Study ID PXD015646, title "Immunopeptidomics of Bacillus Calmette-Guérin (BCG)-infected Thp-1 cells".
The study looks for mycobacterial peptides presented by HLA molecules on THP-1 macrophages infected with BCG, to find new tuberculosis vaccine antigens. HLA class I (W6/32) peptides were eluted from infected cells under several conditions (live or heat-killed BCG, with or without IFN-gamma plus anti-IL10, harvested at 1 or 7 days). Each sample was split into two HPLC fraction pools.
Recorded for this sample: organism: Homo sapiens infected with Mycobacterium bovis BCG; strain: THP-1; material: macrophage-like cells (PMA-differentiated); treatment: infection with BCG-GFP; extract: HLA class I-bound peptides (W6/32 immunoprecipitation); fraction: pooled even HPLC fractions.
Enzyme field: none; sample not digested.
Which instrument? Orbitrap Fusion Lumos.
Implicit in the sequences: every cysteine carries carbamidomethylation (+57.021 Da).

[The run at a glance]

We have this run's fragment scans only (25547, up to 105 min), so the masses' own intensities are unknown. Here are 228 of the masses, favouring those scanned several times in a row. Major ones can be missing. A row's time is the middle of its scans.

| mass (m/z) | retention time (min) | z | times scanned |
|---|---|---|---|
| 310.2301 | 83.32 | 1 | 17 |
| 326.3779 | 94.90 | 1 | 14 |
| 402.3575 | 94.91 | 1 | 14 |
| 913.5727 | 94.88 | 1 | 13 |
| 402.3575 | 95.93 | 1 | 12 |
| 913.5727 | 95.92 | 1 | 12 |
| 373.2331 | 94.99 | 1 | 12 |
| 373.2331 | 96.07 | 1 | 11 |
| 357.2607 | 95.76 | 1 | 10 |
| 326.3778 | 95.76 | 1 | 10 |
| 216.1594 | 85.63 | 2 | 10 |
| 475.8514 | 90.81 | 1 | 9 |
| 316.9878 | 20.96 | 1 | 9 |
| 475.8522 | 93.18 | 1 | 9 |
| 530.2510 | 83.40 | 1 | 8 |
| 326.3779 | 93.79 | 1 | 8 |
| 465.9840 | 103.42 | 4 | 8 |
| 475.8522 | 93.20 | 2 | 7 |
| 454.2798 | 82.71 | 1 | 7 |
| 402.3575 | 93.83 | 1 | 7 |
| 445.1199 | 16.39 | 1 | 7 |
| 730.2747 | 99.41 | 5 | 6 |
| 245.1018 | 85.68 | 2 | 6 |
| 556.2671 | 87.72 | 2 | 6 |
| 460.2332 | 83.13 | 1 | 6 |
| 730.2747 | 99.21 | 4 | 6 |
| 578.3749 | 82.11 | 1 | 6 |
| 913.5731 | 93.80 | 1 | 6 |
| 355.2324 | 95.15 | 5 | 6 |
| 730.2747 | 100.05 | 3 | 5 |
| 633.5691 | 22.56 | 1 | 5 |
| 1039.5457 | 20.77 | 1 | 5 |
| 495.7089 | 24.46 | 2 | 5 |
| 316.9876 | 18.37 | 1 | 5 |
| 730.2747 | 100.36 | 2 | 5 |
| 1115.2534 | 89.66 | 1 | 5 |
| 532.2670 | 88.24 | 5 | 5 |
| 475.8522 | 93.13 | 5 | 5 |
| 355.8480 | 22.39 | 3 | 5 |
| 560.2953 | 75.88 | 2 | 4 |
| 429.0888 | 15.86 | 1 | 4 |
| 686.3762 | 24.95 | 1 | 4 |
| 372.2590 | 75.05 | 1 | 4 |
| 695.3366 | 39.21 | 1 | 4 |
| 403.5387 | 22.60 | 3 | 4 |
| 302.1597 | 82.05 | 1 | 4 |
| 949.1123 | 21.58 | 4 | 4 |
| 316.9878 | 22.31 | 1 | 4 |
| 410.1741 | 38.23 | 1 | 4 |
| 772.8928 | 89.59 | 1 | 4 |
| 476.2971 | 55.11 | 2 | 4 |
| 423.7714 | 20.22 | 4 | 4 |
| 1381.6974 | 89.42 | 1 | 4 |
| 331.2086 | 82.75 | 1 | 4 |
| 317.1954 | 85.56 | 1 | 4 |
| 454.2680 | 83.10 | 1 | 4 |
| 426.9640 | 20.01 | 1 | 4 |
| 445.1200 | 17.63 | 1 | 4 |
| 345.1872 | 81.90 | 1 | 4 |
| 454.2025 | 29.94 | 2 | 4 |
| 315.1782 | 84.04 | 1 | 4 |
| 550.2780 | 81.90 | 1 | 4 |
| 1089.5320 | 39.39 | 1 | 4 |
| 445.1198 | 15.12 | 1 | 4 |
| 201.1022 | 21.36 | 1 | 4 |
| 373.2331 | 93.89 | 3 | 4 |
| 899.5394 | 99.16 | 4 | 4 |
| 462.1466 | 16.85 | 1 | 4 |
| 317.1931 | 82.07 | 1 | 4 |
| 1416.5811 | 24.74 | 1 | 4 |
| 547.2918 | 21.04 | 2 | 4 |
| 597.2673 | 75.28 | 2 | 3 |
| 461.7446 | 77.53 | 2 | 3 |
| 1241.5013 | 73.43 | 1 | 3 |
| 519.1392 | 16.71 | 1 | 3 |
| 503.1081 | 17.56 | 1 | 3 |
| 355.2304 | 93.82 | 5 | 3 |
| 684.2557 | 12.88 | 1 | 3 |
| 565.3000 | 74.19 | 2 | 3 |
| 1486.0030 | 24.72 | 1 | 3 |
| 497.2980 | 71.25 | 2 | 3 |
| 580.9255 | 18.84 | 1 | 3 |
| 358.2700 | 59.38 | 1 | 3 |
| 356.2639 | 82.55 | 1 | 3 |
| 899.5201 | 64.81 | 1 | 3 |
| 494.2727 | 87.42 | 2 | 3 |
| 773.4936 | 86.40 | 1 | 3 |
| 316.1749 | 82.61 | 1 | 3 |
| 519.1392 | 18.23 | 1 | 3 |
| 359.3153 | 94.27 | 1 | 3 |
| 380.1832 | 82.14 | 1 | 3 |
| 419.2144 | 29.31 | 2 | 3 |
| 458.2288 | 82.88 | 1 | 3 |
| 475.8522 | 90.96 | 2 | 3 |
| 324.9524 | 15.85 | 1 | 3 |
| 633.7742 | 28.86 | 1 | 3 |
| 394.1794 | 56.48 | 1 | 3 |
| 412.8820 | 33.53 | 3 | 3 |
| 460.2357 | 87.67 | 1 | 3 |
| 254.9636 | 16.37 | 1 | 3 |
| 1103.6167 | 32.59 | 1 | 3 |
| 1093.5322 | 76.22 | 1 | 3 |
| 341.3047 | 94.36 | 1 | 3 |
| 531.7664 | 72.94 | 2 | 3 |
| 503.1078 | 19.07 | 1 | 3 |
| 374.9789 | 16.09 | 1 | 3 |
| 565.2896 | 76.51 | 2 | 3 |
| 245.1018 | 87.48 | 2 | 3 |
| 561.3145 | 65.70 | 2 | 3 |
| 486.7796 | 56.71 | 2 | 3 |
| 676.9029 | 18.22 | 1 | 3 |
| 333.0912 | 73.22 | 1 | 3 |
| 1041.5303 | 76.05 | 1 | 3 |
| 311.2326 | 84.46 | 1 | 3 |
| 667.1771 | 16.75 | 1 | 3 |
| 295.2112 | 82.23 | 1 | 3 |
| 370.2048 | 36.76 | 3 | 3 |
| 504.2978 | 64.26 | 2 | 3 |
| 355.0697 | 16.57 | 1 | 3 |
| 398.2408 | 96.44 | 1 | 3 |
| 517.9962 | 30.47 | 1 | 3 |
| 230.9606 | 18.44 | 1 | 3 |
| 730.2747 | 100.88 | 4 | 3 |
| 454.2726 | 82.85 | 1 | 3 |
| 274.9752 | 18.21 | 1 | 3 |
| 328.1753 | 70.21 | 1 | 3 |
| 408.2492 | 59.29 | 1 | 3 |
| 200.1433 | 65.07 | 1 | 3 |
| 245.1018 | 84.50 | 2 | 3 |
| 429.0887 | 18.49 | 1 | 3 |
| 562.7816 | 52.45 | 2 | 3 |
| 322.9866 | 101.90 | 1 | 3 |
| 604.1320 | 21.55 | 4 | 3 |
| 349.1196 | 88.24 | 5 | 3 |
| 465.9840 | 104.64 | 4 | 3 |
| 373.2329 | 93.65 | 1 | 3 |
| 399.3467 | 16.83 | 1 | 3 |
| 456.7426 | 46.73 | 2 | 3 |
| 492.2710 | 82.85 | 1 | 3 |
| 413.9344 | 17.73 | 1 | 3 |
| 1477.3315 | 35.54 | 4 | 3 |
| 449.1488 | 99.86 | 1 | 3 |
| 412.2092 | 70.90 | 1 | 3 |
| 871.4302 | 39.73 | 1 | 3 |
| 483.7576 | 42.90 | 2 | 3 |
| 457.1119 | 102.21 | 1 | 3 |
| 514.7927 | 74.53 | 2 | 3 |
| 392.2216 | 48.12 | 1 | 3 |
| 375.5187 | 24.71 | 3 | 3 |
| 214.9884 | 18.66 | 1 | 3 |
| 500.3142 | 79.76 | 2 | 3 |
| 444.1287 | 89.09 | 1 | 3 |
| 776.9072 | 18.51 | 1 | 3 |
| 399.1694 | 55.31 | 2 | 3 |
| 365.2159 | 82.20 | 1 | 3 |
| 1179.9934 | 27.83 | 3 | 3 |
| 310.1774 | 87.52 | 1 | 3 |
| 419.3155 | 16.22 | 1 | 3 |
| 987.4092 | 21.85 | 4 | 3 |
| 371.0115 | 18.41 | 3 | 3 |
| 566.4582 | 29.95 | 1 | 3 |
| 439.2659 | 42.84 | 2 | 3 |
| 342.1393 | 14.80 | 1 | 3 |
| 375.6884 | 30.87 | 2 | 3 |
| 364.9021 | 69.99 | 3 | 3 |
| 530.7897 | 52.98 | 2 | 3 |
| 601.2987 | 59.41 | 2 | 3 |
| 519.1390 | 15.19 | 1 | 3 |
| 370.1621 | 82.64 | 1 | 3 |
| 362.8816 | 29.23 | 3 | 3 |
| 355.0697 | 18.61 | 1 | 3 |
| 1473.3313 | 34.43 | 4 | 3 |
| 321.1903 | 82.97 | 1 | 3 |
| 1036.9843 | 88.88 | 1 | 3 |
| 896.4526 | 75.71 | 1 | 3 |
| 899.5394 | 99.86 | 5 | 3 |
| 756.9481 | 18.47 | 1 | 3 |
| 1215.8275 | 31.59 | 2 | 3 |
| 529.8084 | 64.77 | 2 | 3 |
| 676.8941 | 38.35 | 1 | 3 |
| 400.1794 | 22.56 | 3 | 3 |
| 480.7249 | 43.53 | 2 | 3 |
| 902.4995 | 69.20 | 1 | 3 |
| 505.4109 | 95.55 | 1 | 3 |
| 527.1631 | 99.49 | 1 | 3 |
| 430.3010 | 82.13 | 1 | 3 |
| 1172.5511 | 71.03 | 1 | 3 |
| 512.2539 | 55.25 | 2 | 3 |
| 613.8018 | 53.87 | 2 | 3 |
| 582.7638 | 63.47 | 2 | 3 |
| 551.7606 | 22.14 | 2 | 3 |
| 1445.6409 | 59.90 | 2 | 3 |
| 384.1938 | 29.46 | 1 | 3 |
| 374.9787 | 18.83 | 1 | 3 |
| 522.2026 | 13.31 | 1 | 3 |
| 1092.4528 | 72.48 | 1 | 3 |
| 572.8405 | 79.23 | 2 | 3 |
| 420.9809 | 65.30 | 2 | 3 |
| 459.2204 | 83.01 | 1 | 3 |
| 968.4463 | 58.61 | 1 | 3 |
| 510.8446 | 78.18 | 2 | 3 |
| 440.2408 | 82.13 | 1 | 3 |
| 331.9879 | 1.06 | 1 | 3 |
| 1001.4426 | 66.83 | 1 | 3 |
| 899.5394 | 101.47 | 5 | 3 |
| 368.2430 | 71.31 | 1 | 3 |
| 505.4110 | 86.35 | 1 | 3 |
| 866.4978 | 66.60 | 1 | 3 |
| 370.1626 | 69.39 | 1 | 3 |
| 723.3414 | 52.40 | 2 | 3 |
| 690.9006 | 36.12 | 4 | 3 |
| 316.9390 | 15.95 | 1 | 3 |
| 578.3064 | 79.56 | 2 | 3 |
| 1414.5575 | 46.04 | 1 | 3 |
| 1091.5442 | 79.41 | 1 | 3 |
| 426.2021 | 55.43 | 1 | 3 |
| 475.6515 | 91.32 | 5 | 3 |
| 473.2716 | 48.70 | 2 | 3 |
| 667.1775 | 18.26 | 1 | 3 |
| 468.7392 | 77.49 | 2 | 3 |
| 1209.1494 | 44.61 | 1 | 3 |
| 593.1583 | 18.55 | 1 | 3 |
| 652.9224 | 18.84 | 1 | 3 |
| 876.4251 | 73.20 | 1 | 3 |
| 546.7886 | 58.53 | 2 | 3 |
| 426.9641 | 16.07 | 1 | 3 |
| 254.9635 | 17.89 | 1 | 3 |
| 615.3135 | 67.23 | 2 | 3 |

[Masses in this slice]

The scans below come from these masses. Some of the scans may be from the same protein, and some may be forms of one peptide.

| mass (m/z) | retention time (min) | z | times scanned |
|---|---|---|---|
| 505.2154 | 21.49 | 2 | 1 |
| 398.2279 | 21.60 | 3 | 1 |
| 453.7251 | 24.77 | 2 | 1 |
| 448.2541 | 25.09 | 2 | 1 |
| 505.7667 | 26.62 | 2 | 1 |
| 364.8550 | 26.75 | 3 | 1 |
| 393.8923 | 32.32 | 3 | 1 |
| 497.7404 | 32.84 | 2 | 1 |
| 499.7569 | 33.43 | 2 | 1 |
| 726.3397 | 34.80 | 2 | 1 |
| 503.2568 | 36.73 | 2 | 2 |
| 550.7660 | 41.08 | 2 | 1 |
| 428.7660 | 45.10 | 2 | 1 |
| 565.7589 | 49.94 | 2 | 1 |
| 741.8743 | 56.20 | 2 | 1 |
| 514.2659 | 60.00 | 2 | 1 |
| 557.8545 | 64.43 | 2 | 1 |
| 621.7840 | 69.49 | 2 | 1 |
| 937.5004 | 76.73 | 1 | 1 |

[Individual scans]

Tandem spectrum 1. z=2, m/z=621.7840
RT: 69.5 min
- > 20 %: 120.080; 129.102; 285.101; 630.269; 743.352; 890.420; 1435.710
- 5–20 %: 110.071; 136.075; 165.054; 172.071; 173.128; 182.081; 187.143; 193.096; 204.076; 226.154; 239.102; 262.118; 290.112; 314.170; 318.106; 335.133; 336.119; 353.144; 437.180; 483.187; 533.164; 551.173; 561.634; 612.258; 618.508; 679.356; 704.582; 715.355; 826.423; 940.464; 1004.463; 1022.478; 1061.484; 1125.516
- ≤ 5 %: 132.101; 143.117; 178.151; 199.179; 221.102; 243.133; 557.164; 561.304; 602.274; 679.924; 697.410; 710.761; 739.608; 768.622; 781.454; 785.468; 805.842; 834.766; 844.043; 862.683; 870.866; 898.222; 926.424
Suggested sequence: HM[Oxidation]PTFLFNGY - confident
From: SAM and SH3 domain-containing protein 1 (SASH1, O94885, Homo sapiens)
Assigned peaks: 182.081 = y1, 239.102 = y2, 353.144 = y3, 285.101 = b2, 630.269 = b5, 743.352 = b6, 890.420 = b7, 1004.463 = b8, 1061.484 = b9, 335.133 = y3-18, 336.119 = y3-17, 483.187 = y4-17, 221.102 = b2-64, 612.258 = b5-18, 679.356 = b6-64, 826.423 = b7-64, 940.464 = b8-64, 602.274 = a5, 715.355 = a6, 172.071 = int. NG, 262.118 = int. FN, 110.071 = immonium H, 120.080 = immonium F, 136.075 = immonium Y

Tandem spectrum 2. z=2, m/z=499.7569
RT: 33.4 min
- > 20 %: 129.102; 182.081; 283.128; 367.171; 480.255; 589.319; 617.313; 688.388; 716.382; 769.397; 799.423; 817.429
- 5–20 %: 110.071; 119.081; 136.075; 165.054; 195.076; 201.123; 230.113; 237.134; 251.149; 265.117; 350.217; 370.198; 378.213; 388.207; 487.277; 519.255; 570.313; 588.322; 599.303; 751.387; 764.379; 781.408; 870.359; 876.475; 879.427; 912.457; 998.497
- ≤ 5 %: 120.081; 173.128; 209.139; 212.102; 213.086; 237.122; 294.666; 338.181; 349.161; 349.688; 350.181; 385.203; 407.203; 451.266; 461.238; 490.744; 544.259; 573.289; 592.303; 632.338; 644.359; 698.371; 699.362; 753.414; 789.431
Suggested sequence: TQHLHVTY - confident
From: Peroxynitrite isomerase THAP4 (THAP4, Q8WY91, Homo sapiens)
Assigned peaks: 182.081 = y1, 283.128 = y2, 519.255 = y4, 632.338 = y5, 769.397 = y6, 385.203 = y6^2+, 230.113 = b2, 367.171 = b3, 480.255 = b4, 617.313 = b5, 716.382 = b6, 817.429 = b7, 265.117 = y2-18, 751.387 = y6-18, 212.102 = b2-18, 213.086 = b2-17, 349.161 = b3-18, 599.303 = b5-18, 698.371 = b6-18, 699.362 = b6-17, 349.688 = b6-18^2+, 350.181 = b6-17^2+, 799.423 = b7-18, 589.319 = a5, 688.388 = a6, 789.431 = a7, 490.744 = precursor-18^2+, 998.497 = precursor, 173.128 = int. VT-28, 201.123 = int. VT, 209.139 = int. HV-28, 237.134 = int. HV, 251.149 = int. HL, 338.181 = int. HVT, 350.217 = int. LHV, 388.207 = int. HLH, 451.266 = int. LHVT, 487.277 = int. HLHV, 110.071 = immonium H, 136.075 = immonium Y

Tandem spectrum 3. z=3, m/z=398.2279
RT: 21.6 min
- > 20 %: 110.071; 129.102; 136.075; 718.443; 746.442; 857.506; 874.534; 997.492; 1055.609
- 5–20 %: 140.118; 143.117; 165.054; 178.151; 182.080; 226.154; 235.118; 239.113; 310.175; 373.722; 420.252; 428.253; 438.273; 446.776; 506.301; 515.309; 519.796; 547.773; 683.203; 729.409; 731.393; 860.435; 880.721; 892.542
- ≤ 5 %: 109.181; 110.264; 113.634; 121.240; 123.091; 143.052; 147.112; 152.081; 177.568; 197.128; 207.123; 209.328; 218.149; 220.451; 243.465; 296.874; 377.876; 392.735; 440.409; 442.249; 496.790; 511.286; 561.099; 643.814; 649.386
Suggested sequence: HPKRLNHKY - confident
From: Ubiquitin carboxyl-terminal hydrolase CYLD (CYLD, Q9NQC7, Homo sapiens)
Assigned peaks: 182.080 = y1, 310.175 = y2, 1055.609 = y8, 235.118 = b2, 746.442 = b6, 373.722 = b6^2+, 442.249 = b7^2+, 506.301 = b8^2+, 519.796 = y8-17^2+, 729.409 = b6-17, 207.123 = a2, 718.443 = a6, 110.071 = immonium H, 136.075 = immonium Y

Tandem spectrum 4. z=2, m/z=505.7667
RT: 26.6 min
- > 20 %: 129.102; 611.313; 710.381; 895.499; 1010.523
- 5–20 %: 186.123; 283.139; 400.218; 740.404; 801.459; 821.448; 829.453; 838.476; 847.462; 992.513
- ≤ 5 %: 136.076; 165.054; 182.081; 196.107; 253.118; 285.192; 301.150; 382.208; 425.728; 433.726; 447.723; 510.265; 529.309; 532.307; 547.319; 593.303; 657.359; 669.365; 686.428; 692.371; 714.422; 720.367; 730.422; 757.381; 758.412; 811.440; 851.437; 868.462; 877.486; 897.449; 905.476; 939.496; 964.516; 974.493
Suggested sequence: DGKVTRTAY - confident
From: Little elongation complex subunit 2 (ICE2, Q659A1, Homo sapiens)
Assigned peaks: 182.081 = y1, 253.118 = y2, 510.265 = y4, 611.313 = y5, 710.381 = y6, 838.476 = y7, 895.499 = y8, 301.150 = b3, 400.218 = b4, 758.412 = b7, 829.453 = b8, 593.303 = y5-18, 692.371 = y6-18, 821.448 = y7-17, 877.486 = y8-18, 283.139 = b3-18, 382.208 = b4-18, 740.404 = b7-18, 811.440 = b8-18, 730.422 = a7, 801.459 = a8, 1010.523 = precursor, 186.123 = int. GK, 285.192 = int. GKV, 136.076 = immonium Y

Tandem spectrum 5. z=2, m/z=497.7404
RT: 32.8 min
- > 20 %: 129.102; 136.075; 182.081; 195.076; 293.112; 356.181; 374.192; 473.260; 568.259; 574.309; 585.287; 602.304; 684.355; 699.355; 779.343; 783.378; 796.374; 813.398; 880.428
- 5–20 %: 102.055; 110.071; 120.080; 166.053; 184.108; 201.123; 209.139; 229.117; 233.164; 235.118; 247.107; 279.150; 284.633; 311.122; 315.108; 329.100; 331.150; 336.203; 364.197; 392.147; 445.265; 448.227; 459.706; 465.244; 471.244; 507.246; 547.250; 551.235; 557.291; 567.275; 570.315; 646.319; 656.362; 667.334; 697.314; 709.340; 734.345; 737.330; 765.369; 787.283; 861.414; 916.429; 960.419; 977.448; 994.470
Suggested sequence: NPHVHVEY - confident
From: Arf-GAP with SH3 domain, ANK repeat and PH domain-containing protein 1 (ASAP1, Q9ULH1, Homo sapiens)
Assigned peaks: 182.081 = y1, 311.122 = y2, 547.250 = y4, 646.319 = y5, 783.378 = y6, 880.428 = y7, 448.227 = b4, 585.287 = b5, 684.355 = b6, 813.398 = b7, 293.112 = y2-18, 765.369 = y6-18, 195.076 = b2-17, 331.150 = b3-18, 567.275 = b5-18, 568.259 = b5-17, 284.633 = b5-17^2+, 667.334 = b6-17, 796.374 = b7-17, 184.108 = a2, 557.291 = a5, 656.362 = a6, 994.470 = precursor, 201.123 = int. VE-28, 229.117 = int. VE, 235.118 = int. PH, 336.203 = int. VHV, 374.192 = int. HVH, 465.244 = int. VHVE, 471.244 = int. PHVH, 473.260 = int. HVHV, 570.315 = int. PHVHV, 699.355 = int. PHVHVE, 102.055 = immonium E, 110.071 = immonium H, 136.075 = immonium Y

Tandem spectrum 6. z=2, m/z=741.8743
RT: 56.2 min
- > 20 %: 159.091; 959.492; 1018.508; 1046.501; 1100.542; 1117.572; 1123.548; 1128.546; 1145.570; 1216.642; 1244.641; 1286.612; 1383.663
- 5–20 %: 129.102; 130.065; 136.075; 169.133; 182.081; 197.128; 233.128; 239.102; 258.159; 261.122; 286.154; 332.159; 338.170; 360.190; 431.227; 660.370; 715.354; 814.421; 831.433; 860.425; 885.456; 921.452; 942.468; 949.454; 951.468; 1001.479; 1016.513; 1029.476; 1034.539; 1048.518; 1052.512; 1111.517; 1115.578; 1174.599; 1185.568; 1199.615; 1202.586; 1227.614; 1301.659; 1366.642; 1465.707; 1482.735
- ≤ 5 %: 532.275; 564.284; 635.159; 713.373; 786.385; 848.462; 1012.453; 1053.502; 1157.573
Suggested sequence: VPYATKGNQWVGY - confident
From: Chitinase-3-like protein 1 (CHI3L1, P36222, Homo sapiens)
Assigned peaks: 182.081 = y1, 239.102 = y2, 338.170 = y3, 951.468 = y8, 1052.512 = y9, 1123.548 = y10, 1286.612 = y11, 1383.663 = y12, 197.128 = b2, 360.190 = b3, 431.227 = b4, 532.275 = b5, 660.370 = b6, 831.433 = b8, 959.492 = b9, 1145.570 = b10, 1244.641 = b11, 1301.659 = b12, 1366.642 = y12-17, 942.468 = b9-17, 1128.546 = b10-17, 564.284 = b10-18^2+, 1227.614 = b11-17, 169.133 = a2, 1117.572 = a10, 1216.642 = a11, 1482.735 = precursor, 233.128 = int. PY-28, 258.159 = int. WV-28, 261.122 = int. PY, 286.154 = int. WV, 332.159 = int. PYA, 136.075 = immonium Y, 159.091 = immonium W

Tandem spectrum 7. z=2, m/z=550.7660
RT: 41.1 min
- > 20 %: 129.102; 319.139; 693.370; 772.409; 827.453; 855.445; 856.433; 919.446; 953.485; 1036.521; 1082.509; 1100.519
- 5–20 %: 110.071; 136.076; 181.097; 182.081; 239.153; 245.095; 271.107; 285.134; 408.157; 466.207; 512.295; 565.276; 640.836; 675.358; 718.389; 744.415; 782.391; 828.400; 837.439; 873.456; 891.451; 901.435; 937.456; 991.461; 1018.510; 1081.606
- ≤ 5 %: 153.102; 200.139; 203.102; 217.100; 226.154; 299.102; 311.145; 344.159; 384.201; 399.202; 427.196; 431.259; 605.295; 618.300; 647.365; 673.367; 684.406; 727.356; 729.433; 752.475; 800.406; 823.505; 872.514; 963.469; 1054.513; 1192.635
Suggested sequence: M[Oxidation]PYKVFHY - confident
From: Lipoprotein lipase (LPL, P06858, Homo sapiens)
Assigned peaks: 182.081 = y1, 319.139 = y2, 466.207 = y3, 565.276 = y4, 693.370 = y5, 856.433 = y6, 953.485 = y7, 245.095 = b2, 408.157 = b3, 782.391 = b6, 919.446 = b7, 181.097 = b2-64, 344.159 = b3-64, 618.300 = b5-17, 718.389 = b6-64, 855.445 = b7-64, 901.435 = b7-18, 217.100 = a2, 891.451 = a7, 1100.519 = precursor, 384.201 = int. VFH, 512.295 = int. KVFH, 772.409 = int. PYKVFH, 110.071 = immonium H, 136.076 = immonium Y

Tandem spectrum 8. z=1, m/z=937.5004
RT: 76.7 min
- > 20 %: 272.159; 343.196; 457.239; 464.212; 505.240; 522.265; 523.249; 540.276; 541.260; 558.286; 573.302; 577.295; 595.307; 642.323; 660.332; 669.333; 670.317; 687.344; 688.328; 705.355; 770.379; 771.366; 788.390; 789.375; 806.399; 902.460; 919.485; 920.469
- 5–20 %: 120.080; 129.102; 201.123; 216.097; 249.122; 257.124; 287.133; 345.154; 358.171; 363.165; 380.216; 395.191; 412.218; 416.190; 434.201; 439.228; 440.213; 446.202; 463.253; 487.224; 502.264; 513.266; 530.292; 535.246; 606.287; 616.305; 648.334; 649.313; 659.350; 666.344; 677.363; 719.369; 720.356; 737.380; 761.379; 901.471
Suggested sequence: SLAANTFTI - confident
From: Transcription factor BTF3 (BTF3, P20290, Homo sapiens)
Assigned peaks: 380.216 = y3, 595.307 = y5, 666.344 = y6, 737.380 = y7, 201.123 = b2, 272.159 = b3, 343.196 = b4, 457.239 = b5, 558.286 = b6, 705.355 = b7, 806.399 = b8, 463.253 = y4-18, 577.295 = y5-18, 648.334 = y6-18, 649.313 = y6-17, 719.369 = y7-18, 720.356 = y7-17, 439.228 = b5-18, 440.213 = b5-17, 540.276 = b6-18, 541.260 = b6-17, 687.344 = b7-18, 688.328 = b7-17, 788.390 = b8-18, 789.375 = b8-17, 530.292 = a6, 677.363 = a7, 919.485 = precursor-18, 920.469 = precursor-17, 216.097 = int. NT, 249.122 = int. TF, 257.124 = int. AAN, 287.133 = int. ANT, 345.154 = int. NTF-18, 358.171 = int. AANT, 363.165 = int. NTF, 434.201 = int. ANTF, 464.212 = int. NTFT, 120.080 = immonium F

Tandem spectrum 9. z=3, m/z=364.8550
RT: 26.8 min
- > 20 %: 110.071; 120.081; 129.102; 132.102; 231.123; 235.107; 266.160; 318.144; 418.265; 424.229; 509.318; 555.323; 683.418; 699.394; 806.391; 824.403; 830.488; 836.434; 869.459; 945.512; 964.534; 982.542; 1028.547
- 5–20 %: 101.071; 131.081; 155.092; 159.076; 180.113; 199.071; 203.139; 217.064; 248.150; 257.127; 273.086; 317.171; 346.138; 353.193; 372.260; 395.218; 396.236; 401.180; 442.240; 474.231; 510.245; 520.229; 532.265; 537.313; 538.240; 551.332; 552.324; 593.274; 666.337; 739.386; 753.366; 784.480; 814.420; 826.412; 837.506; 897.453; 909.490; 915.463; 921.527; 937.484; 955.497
Suggested sequence: M[Oxidation]DFKHKSAL - confident
From: Zinc finger and BTB domain-containing protein 6 (ZBTB6, Q15916, Homo sapiens)
Assigned peaks: 132.102 = y1, 203.139 = y2, 418.265 = y4, 555.323 = y5, 683.418 = y6, 830.488 = y7, 945.512 = y8, 537.313 = y5-18, 199.071 = b2-64, 346.138 = b3-64, 474.231 = b4-64, 739.386 = b6-64, 897.453 = b8-64, 353.193 = int. HKS, 424.229 = int. HKSA, 110.071 = immonium H, 120.081 = immonium F

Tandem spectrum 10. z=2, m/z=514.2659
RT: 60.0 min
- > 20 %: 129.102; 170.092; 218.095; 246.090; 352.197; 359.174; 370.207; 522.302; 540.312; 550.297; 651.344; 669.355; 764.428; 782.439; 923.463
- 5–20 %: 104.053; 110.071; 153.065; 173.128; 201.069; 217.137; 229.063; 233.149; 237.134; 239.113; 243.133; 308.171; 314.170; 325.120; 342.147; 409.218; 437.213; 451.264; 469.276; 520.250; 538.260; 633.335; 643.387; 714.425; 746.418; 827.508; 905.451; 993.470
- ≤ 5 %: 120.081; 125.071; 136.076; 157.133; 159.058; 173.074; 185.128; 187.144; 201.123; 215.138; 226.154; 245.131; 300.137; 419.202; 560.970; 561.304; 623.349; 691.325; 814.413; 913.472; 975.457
Suggested sequence: NMLEAVHTI - confident
From: Dual specificity protein kinase TTK (TTK, P33981, Homo sapiens)
Assigned peaks: 233.149 = y2, 370.207 = y3, 469.276 = y4, 540.312 = y5, 669.355 = y6, 782.439 = y7, 913.472 = y8, 246.090 = b2, 359.174 = b3, 215.138 = y2-18, 352.197 = y3-18, 451.264 = y4-18, 522.302 = y5-18, 651.344 = y6-18, 764.428 = y7-18, 229.063 = b2-17, 342.147 = b3-17, 218.095 = a2, 217.137 = int. ML-28, 237.134 = int. VH, 239.113 = int. HT, 243.133 = int. LE, 245.131 = int. ML, 308.171 = int. AVH, 314.170 = int. LEA, 409.218 = int. AVHT, 437.213 = int. EAVH, 104.053 = immonium M, 110.071 = immonium H

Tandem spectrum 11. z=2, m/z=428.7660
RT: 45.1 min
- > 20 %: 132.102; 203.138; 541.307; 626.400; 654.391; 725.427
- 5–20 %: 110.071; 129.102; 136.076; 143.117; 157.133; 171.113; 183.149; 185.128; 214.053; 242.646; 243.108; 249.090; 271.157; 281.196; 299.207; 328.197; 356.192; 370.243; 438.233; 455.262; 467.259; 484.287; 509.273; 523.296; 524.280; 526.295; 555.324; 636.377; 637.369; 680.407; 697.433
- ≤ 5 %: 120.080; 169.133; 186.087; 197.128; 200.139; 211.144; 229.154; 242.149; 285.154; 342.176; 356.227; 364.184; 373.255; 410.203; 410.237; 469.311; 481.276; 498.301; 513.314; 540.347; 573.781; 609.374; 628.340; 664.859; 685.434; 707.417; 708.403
Suggested sequence: KAVGQGLAL - confident
From: ATP-binding cassette sub-family C member 10 (ABCC10, Q5T3U5, Homo sapiens)
Assigned peaks: 132.102 = y1, 203.138 = y2, 200.139 = b2, 299.207 = b3, 356.227 = b4, 484.287 = b5, 242.646 = b5^2+, 541.307 = b6, 271.157 = b6^2+, 654.391 = b7, 725.427 = b8, 185.128 = y2-18, 281.196 = b3-18, 467.259 = b5-17, 523.296 = b6-18, 524.280 = b6-17, 636.377 = b7-18, 637.369 = b7-17, 707.417 = b8-18, 708.403 = b8-17, 513.314 = a6, 626.400 = a7, 697.433 = a8, 143.117 = int. AV-28, 171.113 = int. AV, 186.087 = int. GQ, 242.149 = int. GLA, 243.108 = int. GQG, 285.154 = int. VGQ, 342.176 = int. VGQG, 356.192 = int. AVGQ

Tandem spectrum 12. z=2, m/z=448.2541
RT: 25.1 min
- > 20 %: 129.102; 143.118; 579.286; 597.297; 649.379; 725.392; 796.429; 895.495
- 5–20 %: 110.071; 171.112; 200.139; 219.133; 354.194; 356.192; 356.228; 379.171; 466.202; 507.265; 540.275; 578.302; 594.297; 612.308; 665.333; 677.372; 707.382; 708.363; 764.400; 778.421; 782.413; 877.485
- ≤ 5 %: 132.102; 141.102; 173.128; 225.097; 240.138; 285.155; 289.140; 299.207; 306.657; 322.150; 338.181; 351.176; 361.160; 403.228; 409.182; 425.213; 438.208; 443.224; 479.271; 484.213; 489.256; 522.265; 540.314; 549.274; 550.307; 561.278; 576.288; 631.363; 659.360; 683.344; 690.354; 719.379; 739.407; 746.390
Suggested sequence: VAKGPSHSL - confident
From: Coiled-coil domain-containing protein 107 (CCDC107, Q8WV48, Homo sapiens)
Assigned peaks: 132.102 = y1, 219.133 = y2, 356.192 = y3, 443.224 = y4, 540.275 = y5, 597.297 = y6, 725.392 = y7, 796.429 = y8, 171.112 = b2, 299.207 = b3, 356.228 = b4, 540.314 = b6, 677.372 = b7, 764.400 = b8, 338.181 = y3-18, 425.213 = y4-18, 522.265 = y5-18, 579.286 = y6-18, 707.382 = y7-18, 708.363 = y7-17, 354.194 = y7-18^2+, 778.421 = y8-18, 659.360 = b7-18, 746.390 = b8-18, 143.118 = a2, 649.379 = a7, 895.495 = precursor, 200.139 = int. AK, 225.097 = int. SH, 322.150 = int. PSH, 379.171 = int. GPSH, 409.182 = int. PSHS, 110.071 = immonium H

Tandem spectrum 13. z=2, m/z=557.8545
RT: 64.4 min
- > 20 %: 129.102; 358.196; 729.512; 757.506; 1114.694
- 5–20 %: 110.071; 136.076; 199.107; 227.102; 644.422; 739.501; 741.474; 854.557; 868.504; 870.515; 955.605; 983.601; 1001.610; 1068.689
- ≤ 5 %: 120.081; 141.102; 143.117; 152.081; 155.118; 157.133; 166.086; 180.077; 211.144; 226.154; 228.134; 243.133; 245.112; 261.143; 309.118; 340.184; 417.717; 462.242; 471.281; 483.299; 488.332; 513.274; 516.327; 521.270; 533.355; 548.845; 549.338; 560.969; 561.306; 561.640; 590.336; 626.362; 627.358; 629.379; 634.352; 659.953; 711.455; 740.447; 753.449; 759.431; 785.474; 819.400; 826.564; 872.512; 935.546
Suggested sequence: RLFVKLPEI - probable; RLVKFLPEI - unlikely
The evidence is split between these peptides.
From: MSL complex subunit 3 (MSL3, Q8N5Y2, Homo sapiens) (or a close relative)
Assigned peaks, assuming the first: 261.143 = y2, 358.196 = y3, 471.281 = y4, 516.327 = b4, 644.422 = b5, 757.506 = b6, 854.557 = b7, 983.601 = b8, 243.133 = y2-18, 340.184 = y3-18, 739.501 = b6-18, 483.299 = b8-18^2+, 488.332 = a4, 729.512 = a6, 826.564 = a7, 955.605 = a8, 548.845 = precursor-18^2+, 549.338 = precursor-17^2+, 1114.694 = precursor, 120.081 = immonium F

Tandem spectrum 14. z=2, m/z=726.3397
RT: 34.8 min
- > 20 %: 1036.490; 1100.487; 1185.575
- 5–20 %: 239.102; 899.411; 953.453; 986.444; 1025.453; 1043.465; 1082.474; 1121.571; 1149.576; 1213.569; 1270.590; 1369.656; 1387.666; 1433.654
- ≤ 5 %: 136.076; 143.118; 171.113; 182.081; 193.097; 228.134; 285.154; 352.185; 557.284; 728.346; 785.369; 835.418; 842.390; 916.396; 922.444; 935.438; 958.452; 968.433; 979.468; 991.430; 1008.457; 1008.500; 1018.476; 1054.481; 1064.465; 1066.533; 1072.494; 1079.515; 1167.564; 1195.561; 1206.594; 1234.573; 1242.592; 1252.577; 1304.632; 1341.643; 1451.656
Suggested sequence: unidentified

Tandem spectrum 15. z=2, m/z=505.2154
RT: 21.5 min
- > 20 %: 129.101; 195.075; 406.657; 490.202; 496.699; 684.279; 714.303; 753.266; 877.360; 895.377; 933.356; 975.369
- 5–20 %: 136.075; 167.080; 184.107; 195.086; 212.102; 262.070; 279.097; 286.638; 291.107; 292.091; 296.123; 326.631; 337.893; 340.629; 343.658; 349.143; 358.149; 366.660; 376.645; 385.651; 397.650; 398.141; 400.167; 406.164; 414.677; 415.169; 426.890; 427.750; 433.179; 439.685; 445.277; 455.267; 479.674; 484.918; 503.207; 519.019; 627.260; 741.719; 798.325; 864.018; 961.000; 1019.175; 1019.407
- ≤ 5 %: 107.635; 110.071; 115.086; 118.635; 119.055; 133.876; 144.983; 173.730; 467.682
Suggested sequence: NPNGHGHNY - confident
From: 6-pyruvoyl tetrahydrobiopterin synthase (PTS, Q03393, Homo sapiens)
Assigned peaks: 296.123 = y2, 433.179 = y3, 490.202 = y4, 627.260 = y5, 684.279 = y6, 798.325 = y7, 895.377 = y8, 212.102 = b2, 714.303 = b7, 414.677 = b8^2+, 279.097 = y2-17, 415.169 = y3-18, 195.075 = b2-17, 349.143 = b7-17^2+, 406.164 = b8-17^2+, 184.107 = a2, 496.699 = precursor-17^2+, 195.086 = int. GH, 110.071 = immonium H, 136.075 = immonium Y

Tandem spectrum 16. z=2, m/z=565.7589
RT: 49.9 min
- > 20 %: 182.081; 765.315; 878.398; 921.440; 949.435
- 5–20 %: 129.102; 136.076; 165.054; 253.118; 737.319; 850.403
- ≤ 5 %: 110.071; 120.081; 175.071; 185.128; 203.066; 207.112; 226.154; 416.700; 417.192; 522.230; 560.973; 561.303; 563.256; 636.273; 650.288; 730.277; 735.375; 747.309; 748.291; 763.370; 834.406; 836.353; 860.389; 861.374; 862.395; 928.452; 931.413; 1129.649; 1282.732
Suggested sequence: DSYRNEIAY - confident
From: Dual specificity protein kinase TTK (TTK, P33981, Homo sapiens)
Assigned peaks: 182.081 = y1, 253.118 = y2, 928.452 = y7, 203.066 = b2, 522.230 = b4, 636.273 = b5, 765.315 = b6, 878.398 = b7, 949.435 = b8, 747.309 = b6-18, 748.291 = b6-17, 860.389 = b7-18, 861.374 = b7-17, 175.071 = a2, 737.319 = a6, 850.403 = a7, 921.440 = a8, 185.128 = int. IA, 563.256 = int. YRNE, 136.076 = immonium Y

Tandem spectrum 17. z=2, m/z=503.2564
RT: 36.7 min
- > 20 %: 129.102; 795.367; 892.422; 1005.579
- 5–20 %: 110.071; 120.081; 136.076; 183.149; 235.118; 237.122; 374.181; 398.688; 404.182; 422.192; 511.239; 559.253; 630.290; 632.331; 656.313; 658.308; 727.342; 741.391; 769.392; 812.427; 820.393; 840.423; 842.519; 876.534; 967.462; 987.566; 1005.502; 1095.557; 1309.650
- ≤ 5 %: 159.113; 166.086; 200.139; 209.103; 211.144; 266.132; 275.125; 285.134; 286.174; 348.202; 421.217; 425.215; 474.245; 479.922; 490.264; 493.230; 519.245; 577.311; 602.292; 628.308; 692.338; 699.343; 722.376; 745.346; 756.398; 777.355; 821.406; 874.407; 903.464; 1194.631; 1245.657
Suggested sequence: LPHFHHAF - confident
From: Zinc finger protein PLAGL1 (PLAGL1, Q9UM63, Homo sapiens)
Assigned peaks: 166.086 = y1, 237.122 = y2, 374.181 = y3, 511.239 = y4, 658.308 = y5, 795.367 = y6, 892.422 = y7, 211.144 = b2, 348.202 = b3, 632.331 = b5, 769.392 = b6, 840.423 = b7, 493.230 = y4-18, 183.149 = a2, 741.391 = a6, 812.427 = a7, 1005.502 = precursor, 422.192 = int. HFH, 519.245 = int. PHFH, 559.253 = int. HFHH, 727.342 = int. PHFHHA, 110.071 = immonium H, 120.081 = immonium F

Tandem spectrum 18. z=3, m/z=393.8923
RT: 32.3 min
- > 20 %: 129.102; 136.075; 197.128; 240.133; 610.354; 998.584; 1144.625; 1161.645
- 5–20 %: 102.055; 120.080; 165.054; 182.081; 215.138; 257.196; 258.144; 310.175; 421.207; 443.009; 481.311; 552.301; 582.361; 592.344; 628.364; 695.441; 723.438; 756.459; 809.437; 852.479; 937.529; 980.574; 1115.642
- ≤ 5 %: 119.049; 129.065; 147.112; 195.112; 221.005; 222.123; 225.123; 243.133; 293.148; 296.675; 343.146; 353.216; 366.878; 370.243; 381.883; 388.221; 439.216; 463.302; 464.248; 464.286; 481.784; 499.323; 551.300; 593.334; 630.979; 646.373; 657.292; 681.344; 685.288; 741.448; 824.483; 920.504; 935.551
Suggested sequence: ELKKELEKY - confident
From: Early endosome antigen 1 (EEA1, Q15075, Homo sapiens)
Assigned peaks: 182.081 = y1, 310.175 = y2, 439.216 = y3, 552.301 = y4, 681.344 = y5, 809.437 = y6, 937.529 = y7, 243.133 = b2, 499.323 = b4, 628.364 = b5, 741.448 = b6, 998.584 = b8, 293.148 = y2-17, 421.207 = y3-18, 920.504 = y7-17, 225.123 = b2-18, 353.216 = b3-18, 481.311 = b4-18, 610.354 = b5-18, 723.438 = b6-18, 852.479 = b7-18, 980.574 = b8-18, 102.055 = a1, 215.138 = a2, 240.133 = int. KE-18, 257.196 = int. KK, 258.144 = int. KE, 136.075 = immonium Y

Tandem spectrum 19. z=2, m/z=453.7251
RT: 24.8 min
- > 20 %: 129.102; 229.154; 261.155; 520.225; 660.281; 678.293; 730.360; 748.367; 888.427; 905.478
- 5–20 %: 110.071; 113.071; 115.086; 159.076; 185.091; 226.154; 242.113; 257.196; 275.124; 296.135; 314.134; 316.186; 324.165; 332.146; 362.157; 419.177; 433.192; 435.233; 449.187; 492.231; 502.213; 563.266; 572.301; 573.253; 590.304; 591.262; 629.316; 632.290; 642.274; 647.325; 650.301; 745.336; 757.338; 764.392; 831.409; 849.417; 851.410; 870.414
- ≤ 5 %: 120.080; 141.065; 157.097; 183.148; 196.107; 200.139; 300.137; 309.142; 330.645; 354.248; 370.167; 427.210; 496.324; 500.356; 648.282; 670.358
Suggested sequence: GTTGHHSPL - confident
From: Chitinase-3-like protein 1 (CHI3L1, P36222, Homo sapiens)
Assigned peaks: 229.154 = y2, 316.186 = y3, 590.304 = y5, 647.325 = y6, 324.165 = y6^2+, 748.367 = y7, 849.417 = y8, 159.076 = b2, 591.262 = b6, 296.135 = b6^2+, 678.293 = b7, 435.233 = y4-18, 629.316 = y6-18, 730.360 = y7-18, 831.409 = y8-18, 141.065 = b2-18, 242.113 = b3-18, 573.253 = b6-18, 660.281 = b7-18, 330.645 = b7-18^2+, 757.338 = b8-18, 563.266 = a6, 650.301 = a7, 157.097 = int. SP-28, 185.091 = int. SP, 275.124 = int. HH, 332.146 = int. GHH, 362.157 = int. HHS, 419.177 = int. GHHS, 433.192 = int. TGHH, 110.071 = immonium H

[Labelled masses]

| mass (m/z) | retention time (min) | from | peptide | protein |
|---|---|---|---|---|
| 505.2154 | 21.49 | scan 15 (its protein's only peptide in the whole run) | NPNGHGHNY | PTS (rests on one peptide) |
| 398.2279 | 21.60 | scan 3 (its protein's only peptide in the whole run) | HPKRLNHKY | CYLD (rests on one peptide) |
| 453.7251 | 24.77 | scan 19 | GTTGHHSPL | CHI3L1 |
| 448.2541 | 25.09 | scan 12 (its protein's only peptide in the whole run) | VAKGPSHSL | CCDC107 (rests on one peptide) |
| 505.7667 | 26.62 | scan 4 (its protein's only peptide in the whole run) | DGKVTRTAY | ICE2 (rests on one peptide) |
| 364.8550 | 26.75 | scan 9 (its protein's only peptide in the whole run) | M[Oxidation]DFKHKSAL | ZBTB6 (rests on one peptide) |
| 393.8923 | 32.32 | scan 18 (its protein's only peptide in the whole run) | ELKKELEKY | EEA1 (rests on one peptide) |
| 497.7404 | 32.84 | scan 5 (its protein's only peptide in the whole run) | NPHVHVEY | ASAP1 (rests on one peptide) |
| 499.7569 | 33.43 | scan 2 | TQHLHVTY | THAP4 |
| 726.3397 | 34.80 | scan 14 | unknown | - |
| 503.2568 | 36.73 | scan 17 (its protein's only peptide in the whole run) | LPHFHHAF | PLAGL1 (rests on one peptide) |
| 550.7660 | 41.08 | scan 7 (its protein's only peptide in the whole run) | M[Oxidation]PYKVFHY | LPL (rests on one peptide) |
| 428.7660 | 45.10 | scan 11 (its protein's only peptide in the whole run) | KAVGQGLAL | ABCC10 (rests on one peptide) |
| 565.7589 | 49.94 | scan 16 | DSYRNEIAY | TTK |
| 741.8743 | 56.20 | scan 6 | VPYATKGNQWVGY | CHI3L1 |
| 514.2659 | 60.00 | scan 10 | NMLEAVHTI | TTK |
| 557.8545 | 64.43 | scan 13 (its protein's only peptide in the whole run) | RLFVKLPEI | MSL3 (or a close relative) (rests on one peptide) |
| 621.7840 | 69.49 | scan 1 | HM[Oxidation]PTFLFNGY | SASH1 |
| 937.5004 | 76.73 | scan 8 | SLAANTFTI | BTF3 |

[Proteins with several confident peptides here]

- Scans 6 and 19: 2 peptides of Chitinase-3-like protein 1 (CHI3L1, P36222, Homo sapiens). These scans cover residues 214-222 and 316-328 of its 383 residues.
- Scans 10 and 16: 2 peptides of Dual specificity protein kinase TTK (TTK, P33981, Homo sapiens). These scans cover residues 566-574 and 630-638 of its 857 residues.